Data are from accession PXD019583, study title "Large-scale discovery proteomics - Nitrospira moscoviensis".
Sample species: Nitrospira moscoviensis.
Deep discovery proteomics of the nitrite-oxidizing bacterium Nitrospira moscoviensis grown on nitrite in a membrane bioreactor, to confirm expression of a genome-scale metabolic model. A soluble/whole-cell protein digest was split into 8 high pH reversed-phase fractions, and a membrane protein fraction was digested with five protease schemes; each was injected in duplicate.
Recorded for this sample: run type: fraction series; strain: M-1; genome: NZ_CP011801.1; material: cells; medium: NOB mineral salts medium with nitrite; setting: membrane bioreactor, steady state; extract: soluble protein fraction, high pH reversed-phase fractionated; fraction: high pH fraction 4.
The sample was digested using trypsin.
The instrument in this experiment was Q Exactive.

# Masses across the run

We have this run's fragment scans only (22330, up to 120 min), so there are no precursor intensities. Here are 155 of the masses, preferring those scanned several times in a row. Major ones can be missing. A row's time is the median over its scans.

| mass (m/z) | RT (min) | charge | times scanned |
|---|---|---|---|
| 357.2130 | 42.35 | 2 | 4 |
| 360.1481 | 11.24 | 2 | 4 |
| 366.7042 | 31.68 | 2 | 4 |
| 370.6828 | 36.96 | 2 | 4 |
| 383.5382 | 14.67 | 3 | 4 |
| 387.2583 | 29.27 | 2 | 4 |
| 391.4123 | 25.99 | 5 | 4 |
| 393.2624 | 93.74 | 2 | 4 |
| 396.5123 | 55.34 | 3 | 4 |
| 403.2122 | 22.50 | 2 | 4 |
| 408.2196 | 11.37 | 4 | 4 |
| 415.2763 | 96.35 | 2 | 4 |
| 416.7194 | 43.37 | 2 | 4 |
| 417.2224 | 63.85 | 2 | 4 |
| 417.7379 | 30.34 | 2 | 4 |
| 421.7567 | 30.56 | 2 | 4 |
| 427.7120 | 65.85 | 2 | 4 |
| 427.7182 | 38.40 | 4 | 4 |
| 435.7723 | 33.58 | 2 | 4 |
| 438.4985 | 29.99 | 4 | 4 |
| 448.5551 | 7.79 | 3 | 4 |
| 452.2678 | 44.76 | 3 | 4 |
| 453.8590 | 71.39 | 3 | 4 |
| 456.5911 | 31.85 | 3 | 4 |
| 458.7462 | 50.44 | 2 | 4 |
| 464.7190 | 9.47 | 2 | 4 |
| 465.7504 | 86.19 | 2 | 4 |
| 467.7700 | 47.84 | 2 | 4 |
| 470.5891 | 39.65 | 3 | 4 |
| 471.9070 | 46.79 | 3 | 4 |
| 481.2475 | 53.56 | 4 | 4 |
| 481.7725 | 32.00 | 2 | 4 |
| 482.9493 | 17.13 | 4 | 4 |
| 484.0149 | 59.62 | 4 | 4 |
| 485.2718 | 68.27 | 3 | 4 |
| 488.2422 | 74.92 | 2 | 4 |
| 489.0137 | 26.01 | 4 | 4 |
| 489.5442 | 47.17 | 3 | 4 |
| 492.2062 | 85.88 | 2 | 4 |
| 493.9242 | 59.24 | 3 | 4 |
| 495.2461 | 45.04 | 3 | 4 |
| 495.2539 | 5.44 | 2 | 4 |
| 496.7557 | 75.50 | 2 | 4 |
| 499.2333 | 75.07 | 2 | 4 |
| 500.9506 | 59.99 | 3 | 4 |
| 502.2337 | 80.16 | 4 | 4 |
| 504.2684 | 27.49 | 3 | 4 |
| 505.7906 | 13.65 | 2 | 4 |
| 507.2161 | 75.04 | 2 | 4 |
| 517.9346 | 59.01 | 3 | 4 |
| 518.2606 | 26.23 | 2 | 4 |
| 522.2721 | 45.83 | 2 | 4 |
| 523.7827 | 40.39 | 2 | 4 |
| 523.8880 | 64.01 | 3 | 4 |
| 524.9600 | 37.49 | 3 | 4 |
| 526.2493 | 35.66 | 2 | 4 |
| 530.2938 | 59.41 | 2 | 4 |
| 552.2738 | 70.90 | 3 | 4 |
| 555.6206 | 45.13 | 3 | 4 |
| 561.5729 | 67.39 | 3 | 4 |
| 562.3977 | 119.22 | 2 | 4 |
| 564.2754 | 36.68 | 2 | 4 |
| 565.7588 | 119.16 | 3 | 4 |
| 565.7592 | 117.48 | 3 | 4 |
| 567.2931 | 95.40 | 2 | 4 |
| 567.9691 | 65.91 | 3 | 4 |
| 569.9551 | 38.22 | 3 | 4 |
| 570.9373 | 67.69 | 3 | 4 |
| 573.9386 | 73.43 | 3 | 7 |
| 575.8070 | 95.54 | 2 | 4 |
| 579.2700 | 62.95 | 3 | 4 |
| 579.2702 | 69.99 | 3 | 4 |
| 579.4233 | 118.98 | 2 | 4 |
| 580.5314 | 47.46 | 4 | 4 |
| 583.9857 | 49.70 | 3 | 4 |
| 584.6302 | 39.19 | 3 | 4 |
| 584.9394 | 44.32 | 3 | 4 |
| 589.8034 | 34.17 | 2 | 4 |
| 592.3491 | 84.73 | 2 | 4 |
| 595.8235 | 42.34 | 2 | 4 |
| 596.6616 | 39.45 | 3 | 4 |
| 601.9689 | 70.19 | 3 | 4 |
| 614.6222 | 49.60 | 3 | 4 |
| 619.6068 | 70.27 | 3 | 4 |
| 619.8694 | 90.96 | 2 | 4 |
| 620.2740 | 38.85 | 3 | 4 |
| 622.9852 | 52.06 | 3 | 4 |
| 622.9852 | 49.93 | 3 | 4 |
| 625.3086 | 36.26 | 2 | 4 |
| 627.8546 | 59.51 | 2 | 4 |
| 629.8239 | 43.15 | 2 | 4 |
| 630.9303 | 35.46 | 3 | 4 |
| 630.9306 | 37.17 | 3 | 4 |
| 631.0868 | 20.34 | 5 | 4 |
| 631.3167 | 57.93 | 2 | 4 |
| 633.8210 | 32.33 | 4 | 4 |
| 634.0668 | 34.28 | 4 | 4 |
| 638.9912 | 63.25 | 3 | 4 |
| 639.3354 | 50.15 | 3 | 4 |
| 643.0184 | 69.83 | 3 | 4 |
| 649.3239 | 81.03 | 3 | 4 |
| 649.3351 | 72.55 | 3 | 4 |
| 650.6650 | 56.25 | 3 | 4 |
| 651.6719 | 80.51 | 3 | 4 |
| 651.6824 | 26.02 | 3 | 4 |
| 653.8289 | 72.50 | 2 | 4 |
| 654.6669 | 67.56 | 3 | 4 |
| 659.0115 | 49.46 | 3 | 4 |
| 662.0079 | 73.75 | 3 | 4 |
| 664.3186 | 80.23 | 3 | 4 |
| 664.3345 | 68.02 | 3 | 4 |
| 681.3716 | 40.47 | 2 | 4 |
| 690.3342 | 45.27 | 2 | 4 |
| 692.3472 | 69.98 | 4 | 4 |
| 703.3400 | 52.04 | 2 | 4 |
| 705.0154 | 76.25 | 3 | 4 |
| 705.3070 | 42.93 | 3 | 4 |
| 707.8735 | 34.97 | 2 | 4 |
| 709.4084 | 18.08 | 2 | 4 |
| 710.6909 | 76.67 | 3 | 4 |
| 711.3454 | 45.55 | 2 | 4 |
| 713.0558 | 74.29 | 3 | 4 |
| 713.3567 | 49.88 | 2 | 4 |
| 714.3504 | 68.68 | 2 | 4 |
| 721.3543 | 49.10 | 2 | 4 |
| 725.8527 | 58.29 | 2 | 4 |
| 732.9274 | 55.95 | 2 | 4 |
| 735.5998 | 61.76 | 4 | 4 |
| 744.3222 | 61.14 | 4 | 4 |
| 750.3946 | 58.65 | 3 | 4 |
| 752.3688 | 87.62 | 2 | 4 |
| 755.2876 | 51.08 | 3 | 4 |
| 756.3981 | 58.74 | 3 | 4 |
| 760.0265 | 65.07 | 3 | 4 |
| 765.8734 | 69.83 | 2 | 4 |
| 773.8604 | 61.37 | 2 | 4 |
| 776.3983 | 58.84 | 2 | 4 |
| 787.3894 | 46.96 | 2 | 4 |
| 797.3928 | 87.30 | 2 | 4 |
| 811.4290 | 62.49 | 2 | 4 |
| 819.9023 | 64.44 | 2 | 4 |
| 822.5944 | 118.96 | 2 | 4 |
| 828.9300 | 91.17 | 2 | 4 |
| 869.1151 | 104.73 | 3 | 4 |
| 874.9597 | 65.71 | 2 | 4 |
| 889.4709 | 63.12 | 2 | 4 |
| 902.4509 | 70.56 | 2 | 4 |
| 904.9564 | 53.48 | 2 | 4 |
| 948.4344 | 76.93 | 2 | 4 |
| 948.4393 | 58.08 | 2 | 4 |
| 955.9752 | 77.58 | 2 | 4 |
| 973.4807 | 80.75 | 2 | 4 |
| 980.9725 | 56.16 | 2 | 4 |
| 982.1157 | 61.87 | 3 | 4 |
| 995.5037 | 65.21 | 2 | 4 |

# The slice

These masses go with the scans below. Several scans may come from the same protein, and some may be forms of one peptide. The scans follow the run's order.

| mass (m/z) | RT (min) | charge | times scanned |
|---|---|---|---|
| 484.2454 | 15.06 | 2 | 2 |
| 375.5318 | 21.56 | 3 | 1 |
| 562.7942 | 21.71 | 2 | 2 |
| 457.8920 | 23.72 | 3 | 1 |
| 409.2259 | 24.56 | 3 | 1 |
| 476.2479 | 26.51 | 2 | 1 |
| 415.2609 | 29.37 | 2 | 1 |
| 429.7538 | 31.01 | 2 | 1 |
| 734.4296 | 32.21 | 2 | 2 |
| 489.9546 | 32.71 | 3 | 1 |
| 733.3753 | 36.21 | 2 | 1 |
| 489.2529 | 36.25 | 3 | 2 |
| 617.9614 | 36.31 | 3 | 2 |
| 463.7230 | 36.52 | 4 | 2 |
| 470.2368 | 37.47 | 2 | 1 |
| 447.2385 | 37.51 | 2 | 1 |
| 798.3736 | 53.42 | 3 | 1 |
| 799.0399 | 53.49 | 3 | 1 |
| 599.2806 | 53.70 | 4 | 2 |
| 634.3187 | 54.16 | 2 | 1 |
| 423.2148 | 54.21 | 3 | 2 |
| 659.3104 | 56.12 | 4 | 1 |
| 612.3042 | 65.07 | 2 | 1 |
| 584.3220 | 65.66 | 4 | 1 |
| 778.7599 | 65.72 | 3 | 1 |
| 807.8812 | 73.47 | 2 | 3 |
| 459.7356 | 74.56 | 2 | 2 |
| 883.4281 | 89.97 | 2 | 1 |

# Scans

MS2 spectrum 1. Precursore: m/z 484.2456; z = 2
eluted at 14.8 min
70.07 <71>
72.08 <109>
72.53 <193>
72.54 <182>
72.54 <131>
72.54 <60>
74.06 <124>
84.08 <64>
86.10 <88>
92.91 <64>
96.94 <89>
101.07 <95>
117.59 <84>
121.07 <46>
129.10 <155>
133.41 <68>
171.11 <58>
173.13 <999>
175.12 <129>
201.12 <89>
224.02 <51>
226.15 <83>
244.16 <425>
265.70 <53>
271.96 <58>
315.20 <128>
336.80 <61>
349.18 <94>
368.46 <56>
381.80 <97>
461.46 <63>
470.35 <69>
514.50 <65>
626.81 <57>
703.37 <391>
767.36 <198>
Peak labels: 175.12: y1 +R, 349.18: y3 +SS, 767.36: y7, 201.12: b2 +TV, 74.06: a1, 173.13: a2, 72.08: immonium V, 86.10: immonium L/I
Top hit: TVGTM[Oxidation]LSSR [high, 90%]

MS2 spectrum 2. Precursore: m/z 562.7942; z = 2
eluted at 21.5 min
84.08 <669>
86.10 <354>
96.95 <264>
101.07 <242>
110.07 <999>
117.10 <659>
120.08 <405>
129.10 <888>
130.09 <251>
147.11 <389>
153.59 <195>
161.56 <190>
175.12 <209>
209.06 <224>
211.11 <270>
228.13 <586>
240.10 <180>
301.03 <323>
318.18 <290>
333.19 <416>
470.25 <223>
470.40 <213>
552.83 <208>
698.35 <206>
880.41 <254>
Peak labels: 147.11: y1 +K, 333.19: y2 +W, 470.25: y3 +H, 698.35: y5 +ID, 228.13: b2 +VQ, 129.10: y1-H2O, 130.09: y1-NH3, 880.41: y7-NH3, 211.11: b2-NH3, 84.08: immonium K-NH3, 86.10: immonium L/I, 101.07: immonium Q, 110.07: immonium H
Top hit: VQQAIDHWK [very high, 99%]

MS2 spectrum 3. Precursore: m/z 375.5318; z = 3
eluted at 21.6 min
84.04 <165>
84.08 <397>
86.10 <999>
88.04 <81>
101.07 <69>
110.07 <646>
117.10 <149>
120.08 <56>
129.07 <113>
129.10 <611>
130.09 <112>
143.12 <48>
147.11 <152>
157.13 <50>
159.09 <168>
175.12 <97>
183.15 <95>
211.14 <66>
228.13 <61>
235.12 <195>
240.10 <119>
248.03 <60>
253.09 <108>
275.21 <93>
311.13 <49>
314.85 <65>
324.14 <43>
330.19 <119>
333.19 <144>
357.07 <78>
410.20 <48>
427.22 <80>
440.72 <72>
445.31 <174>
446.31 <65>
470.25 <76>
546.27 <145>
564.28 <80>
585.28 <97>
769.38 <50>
The same neutral mass as scan 2, in a different charge state and at about the same time. Recurring here: scan 2's b2, y1, y2 and y3.
Peak labels: 147.11: y1 +K, 333.19: y2 +W, 470.25: y3 +H, 585.28: y4 +D, 228.13: b2 +VQ, 129.10: y1-H2O, 130.09: y1-NH3, 440.72: y7-NH3++, 410.20: b4-NH3, 253.09: internal DH, 324.14: internal HW, 84.04: immonium Q-NH3, 84.08: immonium K-NH3, 86.10: immonium L/I, 88.04: immonium D, 101.07: immonium Q, 110.07: immonium H, 159.09: immonium W
Top hit: VQQAIDHWK [very high, 99%]

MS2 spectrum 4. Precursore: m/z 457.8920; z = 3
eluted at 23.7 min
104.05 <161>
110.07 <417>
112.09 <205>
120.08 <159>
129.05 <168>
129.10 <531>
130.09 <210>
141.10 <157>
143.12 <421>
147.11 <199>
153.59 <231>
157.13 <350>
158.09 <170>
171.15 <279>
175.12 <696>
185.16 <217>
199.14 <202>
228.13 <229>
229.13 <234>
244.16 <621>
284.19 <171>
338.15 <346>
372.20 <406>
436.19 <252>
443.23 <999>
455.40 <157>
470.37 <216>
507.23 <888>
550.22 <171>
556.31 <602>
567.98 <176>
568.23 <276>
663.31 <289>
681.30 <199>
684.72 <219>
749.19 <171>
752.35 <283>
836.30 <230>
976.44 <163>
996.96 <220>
Peak labels: 175.12: y1 +R, 436.19: y3 +M[Oxidation]N, 507.23: y4 +A, 338.15: b3 +EAH, 568.23: b5 +ET, 681.30: b6 +L, 752.35: b7 +A, 158.09: y1-NH3, 372.20: y3-CH4SO, 443.23: y4-CH4SO, 556.31: y5-CH4SO, 550.22: b5-H2O, 663.31: b6-H2O, 104.05: immonium M, 110.07: immonium H, 112.09: immonium R-NH3
Top hit: EAHETLAIAM[Oxidation]NR [very high, 99%]

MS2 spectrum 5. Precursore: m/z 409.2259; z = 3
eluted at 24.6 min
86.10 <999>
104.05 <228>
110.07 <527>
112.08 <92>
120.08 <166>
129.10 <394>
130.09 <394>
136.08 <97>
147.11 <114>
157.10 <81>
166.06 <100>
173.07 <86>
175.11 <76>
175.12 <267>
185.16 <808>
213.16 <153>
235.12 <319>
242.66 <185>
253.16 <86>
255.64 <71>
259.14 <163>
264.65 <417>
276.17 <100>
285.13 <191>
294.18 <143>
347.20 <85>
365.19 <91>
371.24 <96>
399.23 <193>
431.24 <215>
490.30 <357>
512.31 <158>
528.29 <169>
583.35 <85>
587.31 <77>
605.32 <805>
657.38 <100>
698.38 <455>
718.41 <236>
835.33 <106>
Peak labels: 147.11: y1 +K, 294.18: y2 +F, 431.24: y3 +H, 528.29: y4 +P, 264.65: y4++, 399.23: b3 +IRE, 512.31: b4 +I, 583.35: b5 +A, 698.38: b6 +D, 129.10: y1-H2O, 130.09: y1-NH3, 253.16: b2-NH3, 371.24: a3, 235.12: internal PH, 285.13: internal HF, 86.10: immonium L/I, 110.07: immonium H, 120.08: immonium F
Top hit: IREIADPHFK [very high, 99%]

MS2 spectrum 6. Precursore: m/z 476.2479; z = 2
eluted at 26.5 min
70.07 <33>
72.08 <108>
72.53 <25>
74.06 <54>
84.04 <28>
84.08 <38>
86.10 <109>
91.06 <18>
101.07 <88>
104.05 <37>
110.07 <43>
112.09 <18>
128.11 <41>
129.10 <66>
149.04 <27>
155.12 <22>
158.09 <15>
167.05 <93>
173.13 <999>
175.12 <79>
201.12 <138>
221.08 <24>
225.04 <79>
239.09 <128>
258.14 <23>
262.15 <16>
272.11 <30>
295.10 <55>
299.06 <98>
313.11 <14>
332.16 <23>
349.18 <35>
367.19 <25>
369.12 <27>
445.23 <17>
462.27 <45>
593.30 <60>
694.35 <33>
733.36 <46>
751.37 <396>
Relative to scan 1, this peptide measures about 16.00 Da lighter. The peaks in common include that scan's b2, y1 and y3. Moved by the same mass: that scan's y7 to 751.37.
Peak labels: 175.12: y1 +R, 262.15: y2 +S, 349.18: y3 +S, 462.27: y4 +L, 593.30: y5 +M, 694.35: y6 +T, 751.37: y7 +G, 201.12: b2 +TV, 258.14: b3 +G, 158.09: y1-NH3, 332.16: y3-NH3, 733.36: y7-H2O, 367.19: y7-H2O++, 74.06: a1, 173.13: a2, 72.08: immonium V, 86.10: immonium L/I, 104.05: immonium M, 112.09: immonium R-NH3
Top hit: TVGTMLSSR [very high, 99%]

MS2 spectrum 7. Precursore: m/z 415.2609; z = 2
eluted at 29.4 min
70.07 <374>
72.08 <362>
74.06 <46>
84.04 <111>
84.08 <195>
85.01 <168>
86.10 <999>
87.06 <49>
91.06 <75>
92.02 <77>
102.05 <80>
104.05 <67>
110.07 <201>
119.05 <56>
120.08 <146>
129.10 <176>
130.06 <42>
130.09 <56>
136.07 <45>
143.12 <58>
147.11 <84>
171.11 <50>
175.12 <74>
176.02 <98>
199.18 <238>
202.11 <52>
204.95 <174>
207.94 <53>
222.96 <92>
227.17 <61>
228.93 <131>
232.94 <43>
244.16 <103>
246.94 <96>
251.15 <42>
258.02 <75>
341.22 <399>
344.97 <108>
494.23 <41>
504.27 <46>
Peak labels: 147.11: y1 +K, 244.16: y2 +P, 341.22: y3 +P, 504.27: y4 +Y, 227.17: b2 +II, 129.10: y1-H2O, 130.09: y1-NH3, 199.18: a2, 70.07: immonium P, 72.08: immonium V, 84.08: immonium K-NH3, 86.10: immonium L/I, 136.07: immonium Y
Top hit: IIVYPPK [very high, 99%]

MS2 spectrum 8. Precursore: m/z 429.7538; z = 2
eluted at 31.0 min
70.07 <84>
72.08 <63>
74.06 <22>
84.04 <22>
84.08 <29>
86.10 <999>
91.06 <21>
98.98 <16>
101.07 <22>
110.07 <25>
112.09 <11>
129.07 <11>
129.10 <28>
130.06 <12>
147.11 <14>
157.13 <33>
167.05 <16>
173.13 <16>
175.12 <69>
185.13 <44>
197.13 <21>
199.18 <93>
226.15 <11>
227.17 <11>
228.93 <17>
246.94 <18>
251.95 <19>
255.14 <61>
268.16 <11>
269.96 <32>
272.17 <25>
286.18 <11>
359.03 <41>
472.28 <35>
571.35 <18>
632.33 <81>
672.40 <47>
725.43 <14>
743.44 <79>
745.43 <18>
Peak labels: 175.12: y1 +R, 632.33: y6, 745.43: y7 +I, 227.17: b2 +LI, 199.18: a2, 101.07: internal GA-CO, 129.07: internal GA, 268.16: internal ATL-H2O, 286.18: internal ATL, 74.06: immonium T, 86.10: immonium L/I, 112.09: immonium R-NH3
Top hit: LIGATLDR [high, 90%]

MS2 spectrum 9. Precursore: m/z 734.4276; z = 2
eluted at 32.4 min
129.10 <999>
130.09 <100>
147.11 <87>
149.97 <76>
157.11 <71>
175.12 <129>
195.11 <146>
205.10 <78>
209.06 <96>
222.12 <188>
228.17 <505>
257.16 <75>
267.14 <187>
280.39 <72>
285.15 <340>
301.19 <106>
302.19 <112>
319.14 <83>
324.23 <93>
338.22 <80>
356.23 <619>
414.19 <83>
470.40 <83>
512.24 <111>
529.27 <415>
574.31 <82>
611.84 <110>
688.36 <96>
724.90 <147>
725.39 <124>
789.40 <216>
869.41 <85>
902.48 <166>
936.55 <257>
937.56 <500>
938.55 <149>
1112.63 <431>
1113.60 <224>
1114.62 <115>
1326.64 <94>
Peak labels: 147.11: y1 +K, 574.31: y5, 688.36: y6 +N, 789.40: y7 +T, 902.48: y8 +L, 1112.63: y10 +PI, 228.17: b2 +VK, 356.23: b3 +Q, 129.10: y1-H2O, 130.09: y1-NH3, 257.16: y2-H2O, 611.84: y11-H2O++, 338.22: b3-H2O, 324.23: internal PIL, 414.19: internal NADL
Top hit: VKQPILTNADLQK [very high, 99%]

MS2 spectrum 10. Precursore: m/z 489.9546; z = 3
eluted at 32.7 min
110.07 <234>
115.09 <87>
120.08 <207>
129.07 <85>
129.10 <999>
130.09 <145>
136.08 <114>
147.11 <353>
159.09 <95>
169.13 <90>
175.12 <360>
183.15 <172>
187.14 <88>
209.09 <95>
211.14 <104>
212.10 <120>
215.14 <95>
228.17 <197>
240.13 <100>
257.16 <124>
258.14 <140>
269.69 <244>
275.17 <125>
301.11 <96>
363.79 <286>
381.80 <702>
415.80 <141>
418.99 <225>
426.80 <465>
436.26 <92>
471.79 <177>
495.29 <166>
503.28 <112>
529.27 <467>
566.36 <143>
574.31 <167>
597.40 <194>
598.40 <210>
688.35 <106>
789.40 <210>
Same neutral mass as scan 9, at another charge and at about the same time. The peaks in common include scan 9's b2, y1, y5, y6 and y7.
Peak labels: 147.11: y1 +K, 275.17: y2 +Q, 503.28: y4 +DL, 574.31: y5 +A, 688.35: y6 +N, 789.40: y7 +T, 228.17: b2 +VK, 566.36: b5 +QPI, 129.10: y1-H2O, 130.09: y1-NH3, 257.16: y2-H2O, 258.14: y2-NH3, 211.14: b2-NH3, 436.26: b4-NH3, 301.11: internal NAD
Top hit: VKQPILTNADLQK [very high, 99%]

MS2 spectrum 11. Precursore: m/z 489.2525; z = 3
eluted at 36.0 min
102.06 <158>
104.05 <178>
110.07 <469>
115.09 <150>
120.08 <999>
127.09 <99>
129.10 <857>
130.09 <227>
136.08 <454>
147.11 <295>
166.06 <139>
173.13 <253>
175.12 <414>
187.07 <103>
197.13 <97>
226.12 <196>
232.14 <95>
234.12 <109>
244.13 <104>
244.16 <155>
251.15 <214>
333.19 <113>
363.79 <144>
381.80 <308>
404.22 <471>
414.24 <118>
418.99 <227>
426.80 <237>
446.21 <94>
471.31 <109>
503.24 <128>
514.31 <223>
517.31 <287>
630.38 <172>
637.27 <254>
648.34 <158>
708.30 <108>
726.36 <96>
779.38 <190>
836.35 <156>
Peak labels: 175.12: y1 +R, 333.19: y3 +AS, 404.22: y4 +A, 517.31: y5 +L, 630.38: y6 +L, 187.07: b2 +EG, 637.27: b8, 708.30: b9 +A, 102.06: a1, 110.07: immonium H
Top hit: EGHGGGAAAQLLAASR [very high, 99%]

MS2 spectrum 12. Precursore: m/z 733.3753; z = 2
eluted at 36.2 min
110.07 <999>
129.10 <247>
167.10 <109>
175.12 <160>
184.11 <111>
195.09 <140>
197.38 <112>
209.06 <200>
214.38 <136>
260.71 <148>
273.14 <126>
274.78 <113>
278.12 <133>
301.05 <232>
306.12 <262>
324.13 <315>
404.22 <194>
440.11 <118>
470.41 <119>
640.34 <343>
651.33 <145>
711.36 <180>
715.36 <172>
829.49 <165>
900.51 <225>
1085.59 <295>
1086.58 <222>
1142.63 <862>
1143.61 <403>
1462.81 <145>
Peak labels: 175.12: y1 +R, 404.22: y4 +AAS, 829.49: y8, 1085.59: y12, 1142.63: y13 +G, 640.34: y14++ +H, 324.13: b3 +EGH, 306.12: b3-H2O, 195.09: internal GH, 110.07: immonium H
Top hit: EGHGGGAAAQLLAASR [high, 90%]

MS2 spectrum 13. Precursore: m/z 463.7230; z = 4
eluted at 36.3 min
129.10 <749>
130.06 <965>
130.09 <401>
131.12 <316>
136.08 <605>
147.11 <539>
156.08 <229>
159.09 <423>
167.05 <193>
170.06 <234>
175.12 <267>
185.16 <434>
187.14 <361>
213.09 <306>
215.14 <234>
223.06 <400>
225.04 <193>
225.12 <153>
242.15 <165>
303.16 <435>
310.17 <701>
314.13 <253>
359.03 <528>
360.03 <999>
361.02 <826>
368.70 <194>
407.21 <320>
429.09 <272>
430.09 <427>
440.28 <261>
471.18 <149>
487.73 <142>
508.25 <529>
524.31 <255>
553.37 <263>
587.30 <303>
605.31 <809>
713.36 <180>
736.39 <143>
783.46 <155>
Peak labels: 147.11: y1 +K, 310.17: y2 +Y, 524.31: y4 +TI, 736.39: y6 +PD, 368.70: y6++, 242.15: b2 +IQ, 129.10: y1-H2O, 130.09: y1-NH3, 225.12: b2-NH3, 314.13: internal PDT, 136.08: immonium Y, 159.09: immonium W
Top hit: IQGEHHNWNPDTIYK [high, 90%]
Apparently also in the isolation window: KPLTITEPTMTR (3+, m/z 463.26): 175.12: y1, 407.21: y3, 440.28: b4, 508.25: y4, 553.37: b5, 605.31: y5, 783.46: b7

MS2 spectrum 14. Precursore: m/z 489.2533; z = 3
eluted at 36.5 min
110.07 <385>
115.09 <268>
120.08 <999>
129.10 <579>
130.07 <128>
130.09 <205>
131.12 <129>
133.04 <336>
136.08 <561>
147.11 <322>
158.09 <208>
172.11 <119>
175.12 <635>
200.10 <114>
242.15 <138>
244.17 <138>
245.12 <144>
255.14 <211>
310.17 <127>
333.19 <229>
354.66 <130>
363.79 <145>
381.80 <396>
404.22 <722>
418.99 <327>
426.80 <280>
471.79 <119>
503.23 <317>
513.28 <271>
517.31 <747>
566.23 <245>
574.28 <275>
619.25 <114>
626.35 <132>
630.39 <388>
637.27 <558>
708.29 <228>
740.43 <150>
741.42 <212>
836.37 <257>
The same precursor as scan 11 and at about the same time. Shared peaks include scan 11's b8, b9, y1, y3, y4, y5 and y6.
Peak labels: 175.12: y1 +R, 333.19: y3 +AS, 404.22: y4 +A, 517.31: y5 +L, 630.39: y6 +L, 566.23: b7, 637.27: b8 +A, 708.29: b9 +A, 354.66: b9++, 158.09: y1-NH3, 245.12: y2-NH3, 740.43: y7-H2O, 741.42: y7-NH3, 619.25: b8-H2O, 172.11: internal AQ-CO, 200.10: internal AQ, 242.15: internal QL, 110.07: immonium H
Top hit: EGHGGGAAAQLLAASR [very high, 99%]

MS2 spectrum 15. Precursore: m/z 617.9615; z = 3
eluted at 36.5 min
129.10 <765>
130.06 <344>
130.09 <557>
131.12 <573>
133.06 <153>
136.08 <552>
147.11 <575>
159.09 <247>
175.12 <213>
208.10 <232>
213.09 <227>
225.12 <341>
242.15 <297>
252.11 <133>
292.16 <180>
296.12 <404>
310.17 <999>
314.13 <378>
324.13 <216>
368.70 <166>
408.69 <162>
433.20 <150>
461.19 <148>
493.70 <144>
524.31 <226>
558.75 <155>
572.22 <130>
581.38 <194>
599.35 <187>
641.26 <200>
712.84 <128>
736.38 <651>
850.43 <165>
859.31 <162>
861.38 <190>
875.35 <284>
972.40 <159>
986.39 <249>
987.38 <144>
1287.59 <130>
The same neutral mass as scan 13, at another charge and at about the same time. Recurring here: scan 13's b2, y1, y2, y4, y6 and y6++.
Peak labels: 147.11: y1 +K, 310.17: y2 +Y, 524.31: y4 +TI, 736.38: y6 +PD, 368.70: y6++, 850.43: y7 +N, 712.84: y11++, 242.15: b2 +IQ, 408.69: b7++, 558.75: b9++ +WN, 129.10: y1-H2O, 130.09: y1-NH3, 292.16: y2-H2O, 861.38: y14-NH3++, 225.12: b2-NH3, 213.09: internal PD, 252.11: internal HN, 296.12: internal PDT-H2O, 314.13: internal PDT, 324.13: internal GEH, 461.19: internal GEHH, 136.08: immonium Y, 159.09: immonium W
Top hit: IQGEHHNWNPDTIYK [very high, 99%]

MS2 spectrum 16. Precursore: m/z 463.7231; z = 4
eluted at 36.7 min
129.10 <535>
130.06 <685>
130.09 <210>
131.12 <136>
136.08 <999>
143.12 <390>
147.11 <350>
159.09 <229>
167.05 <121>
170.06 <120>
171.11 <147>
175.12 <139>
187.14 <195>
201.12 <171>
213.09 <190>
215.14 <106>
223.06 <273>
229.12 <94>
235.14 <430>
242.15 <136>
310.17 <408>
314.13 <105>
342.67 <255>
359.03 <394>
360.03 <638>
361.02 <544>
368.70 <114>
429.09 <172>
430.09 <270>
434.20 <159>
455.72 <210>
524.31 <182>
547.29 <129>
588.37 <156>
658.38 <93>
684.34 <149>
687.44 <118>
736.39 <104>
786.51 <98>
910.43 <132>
The same precursor as scan 13 and at about the same time. Shared peaks include scan 13's b2, y1, y2, y4, y6 and y6++.
Peak labels: 147.11: y1 +K, 310.17: y2 +Y, 524.31: y4 +TI, 736.39: y6 +PD, 368.70: y6++, 242.15: b2 +IQ, 129.10: y1-H2O, 130.09: y1-NH3, 314.13: internal PDT, 136.08: immonium Y, 159.09: immonium W
Top hit: IQGEHHNWNPDTIYK [high, 90%]

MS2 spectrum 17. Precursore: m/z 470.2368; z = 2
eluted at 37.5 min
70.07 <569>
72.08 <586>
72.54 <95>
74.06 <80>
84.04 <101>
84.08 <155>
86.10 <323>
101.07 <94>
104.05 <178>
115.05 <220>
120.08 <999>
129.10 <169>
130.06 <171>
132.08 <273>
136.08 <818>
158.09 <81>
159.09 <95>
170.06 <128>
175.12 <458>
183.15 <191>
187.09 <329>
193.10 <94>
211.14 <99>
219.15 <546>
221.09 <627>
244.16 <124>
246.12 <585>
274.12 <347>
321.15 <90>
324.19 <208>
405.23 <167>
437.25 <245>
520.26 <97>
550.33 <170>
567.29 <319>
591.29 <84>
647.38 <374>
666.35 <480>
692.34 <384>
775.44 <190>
Peak labels: 175.12: y1 +R, 567.29: y4 +TQY, 666.35: y5 +V, 274.12: b2 +SW, 158.09: y1-NH3, 321.15: y2-NH3, 246.12: a2, 72.08: immonium V, 74.06: immonium T, 84.04: immonium Q-NH3, 101.07: immonium Q, 136.08: immonium Y, 159.09: immonium W
Top hit: SWVTQYR [high, 95%]

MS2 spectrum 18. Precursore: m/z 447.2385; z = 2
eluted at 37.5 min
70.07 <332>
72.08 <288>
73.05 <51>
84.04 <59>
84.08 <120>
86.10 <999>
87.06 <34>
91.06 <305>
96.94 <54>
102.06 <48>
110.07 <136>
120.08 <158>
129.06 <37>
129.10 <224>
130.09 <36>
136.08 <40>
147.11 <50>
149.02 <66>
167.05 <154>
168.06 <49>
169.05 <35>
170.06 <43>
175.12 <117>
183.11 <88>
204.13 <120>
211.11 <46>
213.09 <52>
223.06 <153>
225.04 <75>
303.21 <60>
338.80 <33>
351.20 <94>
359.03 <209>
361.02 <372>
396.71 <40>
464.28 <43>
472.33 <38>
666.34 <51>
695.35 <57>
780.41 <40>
Peak labels: 147.11: y1 +K, 204.13: y2 +G, 351.20: y3 +F, 464.28: y4 +L, 666.34: y6 +SD, 129.10: y1-H2O, 130.09: y1-NH3, 211.11: b2-NH3, 84.08: immonium K-NH3, 86.10: immonium L/I, 87.06: immonium N, 120.08: immonium F
Top hit: LNSDLFGK [very high, 99%]

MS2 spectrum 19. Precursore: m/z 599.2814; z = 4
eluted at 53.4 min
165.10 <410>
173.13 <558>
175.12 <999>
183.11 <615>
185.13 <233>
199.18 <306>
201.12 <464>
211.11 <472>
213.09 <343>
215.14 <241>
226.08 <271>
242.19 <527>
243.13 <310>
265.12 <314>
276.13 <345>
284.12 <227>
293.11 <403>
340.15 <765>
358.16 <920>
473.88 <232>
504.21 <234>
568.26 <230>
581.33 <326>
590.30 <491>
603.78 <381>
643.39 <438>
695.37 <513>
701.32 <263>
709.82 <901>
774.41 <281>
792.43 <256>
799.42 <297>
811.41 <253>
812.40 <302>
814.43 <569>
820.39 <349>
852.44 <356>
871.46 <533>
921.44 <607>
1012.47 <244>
Peak labels: 175.12: y1 +R, 812.40: y7, 568.26: y10++ +ADH, 603.78: y11++ +A, 709.82: y13++ +PD, 701.32: y13-NH3++
Top hit: TGVSLLGMTDPDAADHSHEANVR via the M+1 peak [low, 60%]

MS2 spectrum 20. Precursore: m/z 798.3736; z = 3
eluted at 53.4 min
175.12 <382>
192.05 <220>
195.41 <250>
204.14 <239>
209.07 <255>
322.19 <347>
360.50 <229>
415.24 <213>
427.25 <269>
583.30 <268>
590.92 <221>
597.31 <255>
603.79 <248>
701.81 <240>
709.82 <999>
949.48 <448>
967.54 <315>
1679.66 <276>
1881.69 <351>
Peak labels: 175.12: y1 +R, 949.48: y8, 603.79: y11++ +AAD, 709.82: y13++ +PD, 415.24: internal LLGM
Top hit: TGVSLLGMTDPDAADHSHEANVR [low, 60%]

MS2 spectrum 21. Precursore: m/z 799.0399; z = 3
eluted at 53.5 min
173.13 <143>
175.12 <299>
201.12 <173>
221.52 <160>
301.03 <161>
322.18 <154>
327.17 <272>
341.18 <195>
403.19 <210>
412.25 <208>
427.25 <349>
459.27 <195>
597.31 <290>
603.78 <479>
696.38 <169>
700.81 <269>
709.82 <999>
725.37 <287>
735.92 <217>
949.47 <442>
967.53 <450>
Peak labels: 175.12: y1 +R, 459.27: y4 +ANV, 725.37: y6 +HE, 949.47: y8 +HS, 603.78: y11++ +AAD, 709.82: y13++ +PD, 700.81: y13-H2O++, 327.17: b4-H2O, 173.13: internal SL-CO, 201.12: internal SL
Top hit: TGVSLLGMTDPDAADHSHEANVR via the M+2 peak [high, 90%]

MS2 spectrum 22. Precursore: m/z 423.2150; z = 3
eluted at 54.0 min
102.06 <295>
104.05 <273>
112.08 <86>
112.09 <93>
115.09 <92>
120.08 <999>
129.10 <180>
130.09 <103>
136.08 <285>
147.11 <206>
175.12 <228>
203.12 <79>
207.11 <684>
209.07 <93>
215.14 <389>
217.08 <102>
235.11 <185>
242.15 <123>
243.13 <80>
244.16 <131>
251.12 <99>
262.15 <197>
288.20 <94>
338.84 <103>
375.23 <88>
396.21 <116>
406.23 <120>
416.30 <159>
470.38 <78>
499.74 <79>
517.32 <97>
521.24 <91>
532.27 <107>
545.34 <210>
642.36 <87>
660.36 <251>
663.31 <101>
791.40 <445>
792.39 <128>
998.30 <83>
Peak labels: 147.11: y1 +K, 416.30: y3 +LR, 545.34: y4 +E, 660.36: y5 +D, 791.40: y6 +M, 396.21: y6++, 243.13: b2 +LE, 129.10: y1-H2O, 130.09: y1-NH3, 642.36: y5-H2O, 215.14: a2, 207.11: internal SF-CO, 217.08: internal ES, 235.11: internal SF, 102.06: immonium E, 104.05: immonium M, 112.09: immonium R-NH3, 120.08: immonium F
Top hit: LESFMDELRK [very high, 99%]

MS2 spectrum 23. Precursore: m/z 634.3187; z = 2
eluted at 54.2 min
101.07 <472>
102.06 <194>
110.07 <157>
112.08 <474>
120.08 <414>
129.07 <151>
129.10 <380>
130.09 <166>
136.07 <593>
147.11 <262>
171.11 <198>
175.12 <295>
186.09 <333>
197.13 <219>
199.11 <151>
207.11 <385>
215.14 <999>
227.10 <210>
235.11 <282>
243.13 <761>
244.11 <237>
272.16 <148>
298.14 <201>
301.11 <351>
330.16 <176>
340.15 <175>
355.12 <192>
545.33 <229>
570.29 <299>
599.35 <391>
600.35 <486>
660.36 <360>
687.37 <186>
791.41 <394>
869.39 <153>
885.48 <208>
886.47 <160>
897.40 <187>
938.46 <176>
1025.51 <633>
The same neutral mass as scan 22, at another charge and at about the same time. Shared peaks include scan 22's b2, y1, y4, y5 and y6.
Peak labels: 147.11: y1 +K, 545.33: y4 +ELR, 660.36: y5 +D, 791.41: y6 +M, 938.46: y7 +F, 1025.51: y8 +S, 243.13: b2 +LE, 330.16: b3 +S, 129.10: y1-H2O, 130.09: y1-NH3, 215.14: a2, 102.06: immonium E, 120.08: immonium F
Top hit: LESFMDELRK [very high, 99%]

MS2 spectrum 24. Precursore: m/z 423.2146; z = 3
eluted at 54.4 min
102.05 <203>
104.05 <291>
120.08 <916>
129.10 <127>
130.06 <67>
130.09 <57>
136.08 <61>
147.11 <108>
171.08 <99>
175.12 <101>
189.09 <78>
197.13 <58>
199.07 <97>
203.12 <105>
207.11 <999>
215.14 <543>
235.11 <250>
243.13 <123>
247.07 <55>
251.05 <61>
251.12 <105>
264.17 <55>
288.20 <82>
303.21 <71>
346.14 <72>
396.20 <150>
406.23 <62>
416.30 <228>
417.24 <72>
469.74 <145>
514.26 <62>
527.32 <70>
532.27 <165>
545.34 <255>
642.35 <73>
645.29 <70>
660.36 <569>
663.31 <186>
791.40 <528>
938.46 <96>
The same neutral mass as scan 23, in a different charge state and at about the same time. Shared peaks include scan 23's b2, y1, y4, y5, y6 and y7.
Peak labels: 147.11: y1 +K, 303.21: y2 +R, 416.30: y3 +L, 545.34: y4 +E, 660.36: y5 +D, 791.40: y6 +M, 396.20: y6++, 938.46: y7 +F, 469.74: y7++, 243.13: b2 +LE, 129.10: y1-H2O, 130.09: y1-NH3, 527.32: y4-H2O, 264.17: y4-H2O++, 642.35: y5-H2O, 215.14: a2, 207.11: internal SF-CO, 235.11: internal SF, 247.07: internal MD, 514.26: internal DELR, 102.05: immonium E, 104.05: immonium M, 120.08: immonium F
Top hit: LESFMDELRK [very high, 99%]

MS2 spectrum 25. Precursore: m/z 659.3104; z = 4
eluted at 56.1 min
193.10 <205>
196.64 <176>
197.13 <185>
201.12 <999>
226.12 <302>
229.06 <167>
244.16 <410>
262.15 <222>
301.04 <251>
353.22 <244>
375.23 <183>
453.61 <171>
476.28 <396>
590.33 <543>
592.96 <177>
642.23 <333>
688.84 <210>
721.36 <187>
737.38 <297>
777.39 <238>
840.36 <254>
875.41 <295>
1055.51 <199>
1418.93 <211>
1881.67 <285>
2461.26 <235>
Peak labels: no assignments
Top hit: none found

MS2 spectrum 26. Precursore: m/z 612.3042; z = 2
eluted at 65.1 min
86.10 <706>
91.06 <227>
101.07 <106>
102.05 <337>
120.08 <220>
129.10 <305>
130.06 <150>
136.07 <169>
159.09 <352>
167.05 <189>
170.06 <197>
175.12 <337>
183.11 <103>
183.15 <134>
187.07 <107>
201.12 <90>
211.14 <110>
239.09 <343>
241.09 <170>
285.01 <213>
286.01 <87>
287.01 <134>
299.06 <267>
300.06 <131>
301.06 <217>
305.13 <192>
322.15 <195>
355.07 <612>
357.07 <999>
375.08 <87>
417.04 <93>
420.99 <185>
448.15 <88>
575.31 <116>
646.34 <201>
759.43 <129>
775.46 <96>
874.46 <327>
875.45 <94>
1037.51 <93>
Peak labels: 175.12: y1 +R, 575.31: y5, 646.34: y6 +A, 759.43: y7 +I, 874.46: y8 +D, 1037.51: y9 +Y, 322.15: a2, 86.10: immonium L/I, 102.05: immonium E, 136.07: immonium Y, 159.09: immonium W
Top hit: WYDIATAVER [very high, 99%]

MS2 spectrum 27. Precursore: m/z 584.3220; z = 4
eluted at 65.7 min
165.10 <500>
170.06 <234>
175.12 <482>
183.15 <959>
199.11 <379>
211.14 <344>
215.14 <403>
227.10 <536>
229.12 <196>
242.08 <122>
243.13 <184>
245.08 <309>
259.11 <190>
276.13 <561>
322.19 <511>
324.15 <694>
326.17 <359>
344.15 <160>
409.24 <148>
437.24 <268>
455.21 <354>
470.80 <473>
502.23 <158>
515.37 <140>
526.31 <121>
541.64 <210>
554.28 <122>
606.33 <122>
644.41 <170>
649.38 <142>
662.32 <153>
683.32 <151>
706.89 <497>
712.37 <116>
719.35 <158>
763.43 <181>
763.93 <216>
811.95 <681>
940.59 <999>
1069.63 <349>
Peak labels: 175.12: y1 +R, 515.37: y4 +IVK, 644.41: y5 +E, 940.59: y8 +PAK, 470.80: y8++, 1069.63: y9 +E, 649.38: y11++ +EV, 706.89: y12++ +D, 763.43: y13++ +L, 811.95: y14++ +P, 541.64: y14+++, 276.13: b2 +FQ, 502.23: b4 +PE, 712.37: b6 +PI, 526.31: y9-H2O++, 259.11: b2-NH3, 183.15: internal PI-CO, 199.11: internal PE-CO, 211.14: internal PI, 215.14: internal EI-CO, 227.10: internal PE, 229.12: internal LD, 243.13: internal EI, 245.08: internal DE, 324.15: internal PEP, 326.17: internal PLD, 344.15: internal DEV, 455.21: internal PLDE, 554.28: internal PLDEV, 763.93: y13++ iso1
Top hit: FQPEPIPLDEVEPAKEIVKR [very high, 99%]

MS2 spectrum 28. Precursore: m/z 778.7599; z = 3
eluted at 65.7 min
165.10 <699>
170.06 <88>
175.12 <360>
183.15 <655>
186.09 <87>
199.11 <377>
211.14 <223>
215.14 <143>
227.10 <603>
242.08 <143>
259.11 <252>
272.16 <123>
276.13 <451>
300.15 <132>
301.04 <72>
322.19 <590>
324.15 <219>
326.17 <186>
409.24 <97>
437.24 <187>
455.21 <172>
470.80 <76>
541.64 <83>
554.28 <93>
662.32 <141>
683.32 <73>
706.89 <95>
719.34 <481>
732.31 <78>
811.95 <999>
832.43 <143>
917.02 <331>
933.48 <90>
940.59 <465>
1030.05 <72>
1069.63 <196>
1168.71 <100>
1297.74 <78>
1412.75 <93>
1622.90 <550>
Same neutral mass as scan 27, at another charge and at about the same time. The peaks in common include scan 27's b2, y1, y8, y8++, y9, y12++ and y14++.
Peak labels: 175.12: y1 +R, 940.59: y8, 470.80: y8++, 1069.63: y9 +E, 1168.71: y10 +V, 1297.74: y11 +E, 1412.75: y12 +D, 706.89: y12++, 1622.90: y14 +PL, 811.95: y14++, 917.02: y16++ +PI, 1030.05: y18++ +PE, 276.13: b2 +FQ, 259.11: b2-NH3, 183.15: internal PI-CO, 199.11: internal PE-CO, 211.14: internal PI, 227.10: internal PE, 324.15: internal PEP, 326.17: internal PLD, 437.24: internal PEPI, 455.21: internal PLDE, 554.28: internal PLDEV, 683.32: internal PLDEVE
Top hit: FQPEPIPLDEVEPAKEIVKR [high, 90%]

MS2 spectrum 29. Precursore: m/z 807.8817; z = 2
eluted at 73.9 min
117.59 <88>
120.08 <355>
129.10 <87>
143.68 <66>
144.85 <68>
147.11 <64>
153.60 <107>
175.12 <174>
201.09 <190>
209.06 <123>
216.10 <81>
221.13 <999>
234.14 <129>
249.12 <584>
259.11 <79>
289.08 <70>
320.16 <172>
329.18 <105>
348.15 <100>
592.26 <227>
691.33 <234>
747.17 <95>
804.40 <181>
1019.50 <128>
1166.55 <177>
Peak labels: 147.11: y1 +K, 234.14: y2 +S, 592.26: y5 +NDE, 691.33: y6 +V, 804.40: y7 +L, 1019.50: y9 +SQ, 1166.55: y10 +F, 249.12: b2 +TF, 320.16: b3 +A, 129.10: y1-H2O, 221.13: a2, 201.09: internal AE, 216.10: internal SQ, 329.18: internal SQL, 348.15: internal FAE, 120.08: immonium F
Top hit: TFAEFSQLVNDESK [very high, 99%]

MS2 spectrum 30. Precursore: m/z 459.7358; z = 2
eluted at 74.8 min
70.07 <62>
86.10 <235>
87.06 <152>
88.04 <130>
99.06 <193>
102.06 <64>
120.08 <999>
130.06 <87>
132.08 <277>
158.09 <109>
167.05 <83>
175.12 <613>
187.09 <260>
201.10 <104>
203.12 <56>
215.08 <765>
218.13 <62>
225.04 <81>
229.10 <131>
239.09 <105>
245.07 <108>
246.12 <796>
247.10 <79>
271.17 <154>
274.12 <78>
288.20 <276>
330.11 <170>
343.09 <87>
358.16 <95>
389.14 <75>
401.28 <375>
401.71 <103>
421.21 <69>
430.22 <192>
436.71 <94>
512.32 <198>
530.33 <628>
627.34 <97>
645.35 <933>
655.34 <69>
Peak labels: no assignments
Top hit: no peptide assigned

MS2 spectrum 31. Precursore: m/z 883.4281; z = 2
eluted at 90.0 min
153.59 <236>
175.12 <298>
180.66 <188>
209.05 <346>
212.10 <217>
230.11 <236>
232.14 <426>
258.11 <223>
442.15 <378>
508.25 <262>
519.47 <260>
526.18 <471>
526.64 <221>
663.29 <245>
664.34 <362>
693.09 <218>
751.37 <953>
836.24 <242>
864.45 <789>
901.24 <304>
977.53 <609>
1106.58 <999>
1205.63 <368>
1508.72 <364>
Peak labels: 175.12: y1 +R, 232.14: y2 +G, 508.25: y4 +FE, 664.34: y6 +GV, 751.37: y7 +S, 864.45: y8 +L, 977.53: y9 +I, 1106.58: y10 +E, 1205.63: y11 +V, 258.11: b2 +QE, 442.15: b4-H2O, 230.11: a2
Top hit: QESDTVEILSGVFEGR [very high, 99%]

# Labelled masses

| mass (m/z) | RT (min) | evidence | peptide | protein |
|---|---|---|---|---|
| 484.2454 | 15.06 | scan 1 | TVGTM[Oxidation]LSSR | gltB |
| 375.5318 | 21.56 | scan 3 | VQQAIDHWK | gltB |
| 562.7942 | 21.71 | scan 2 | VQQAIDHWK | gltB |
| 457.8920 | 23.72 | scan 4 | EAHETLAIAM[Oxidation]NR | gltB |
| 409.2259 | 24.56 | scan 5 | IREIADPHFK | gltB |
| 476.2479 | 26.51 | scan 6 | TVGTMLSSR | gltB |
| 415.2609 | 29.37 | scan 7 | IIVYPPK | gltB |
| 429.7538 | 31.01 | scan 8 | LIGATLDR | gltB |
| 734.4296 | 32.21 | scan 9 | VKQPILTNADLQK | gltB |
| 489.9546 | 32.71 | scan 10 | VKQPILTNADLQK | gltB |
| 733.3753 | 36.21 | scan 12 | EGHGGGAAAQLLAASR | pstS |
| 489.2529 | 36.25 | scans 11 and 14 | EGHGGGAAAQLLAASR | pstS |
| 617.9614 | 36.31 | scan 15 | IQGEHHNWNPDTIYK | gltB |
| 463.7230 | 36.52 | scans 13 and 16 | IQGEHHNWNPDTIYK | gltB |
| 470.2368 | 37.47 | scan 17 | SWVTQYR | gltB |
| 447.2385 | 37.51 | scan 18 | LNSDLFGK | gltB |
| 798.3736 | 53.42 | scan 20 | TGVSLLGMTDPDAADHSHEANVR (uncertain) | prpC, if the peptide is right |
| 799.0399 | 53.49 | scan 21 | TGVSLLGMTDPDAADHSHEANVR via the M+2 peak | prpC |
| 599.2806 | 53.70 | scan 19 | TGVSLLGMTDPDAADHSHEANVR via the M+1 peak (uncertain) | prpC, if the peptide is right |
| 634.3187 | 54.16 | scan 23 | LESFMDELRK | aroC |
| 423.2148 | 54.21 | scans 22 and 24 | LESFMDELRK | aroC |
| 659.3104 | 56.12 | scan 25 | no label | - |
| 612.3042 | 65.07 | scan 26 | WYDIATAVER | prpC |
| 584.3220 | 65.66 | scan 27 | FQPEPIPLDEVEPAKEIVKR | gltB |
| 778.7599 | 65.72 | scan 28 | FQPEPIPLDEVEPAKEIVKR | gltB |
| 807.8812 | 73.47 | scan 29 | TFAEFSQLVNDESK | gltB |
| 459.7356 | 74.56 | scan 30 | no label | - |
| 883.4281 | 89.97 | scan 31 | QESDTVEILSGVFEGR | aroC |

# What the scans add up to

- Scans 1, 2, 3, 4, 5, 6, 7, 8, 9, 10, 13, 15, 16, 17, 18, 27, 28 and 29: 12 peptides of Glutamate synthase [NADPH] large chain (gltB, A0A0K2GHL8). These scans cover residues 275-282, 364-371, 442-448, 566-588, 808-822, 834-847, 860-879, 893-904, 1197-1205, 1270-1278 and 1334-1340 of its 1506 residues.
- Scans 21 and 26: 2 peptides of Citrate synthase (prpC, A0A0K2G6L4). These scans cover residues 113-135 and 306-315 of its 392 residues. Scans 19 and 20 may belong here too.
- Scans 22, 23, 24 and 31: 2 peptides of Chorismate synthase (aroC, A0A0K2GA01). These scans cover residues 60-75 and 189-198 of its 386 residues.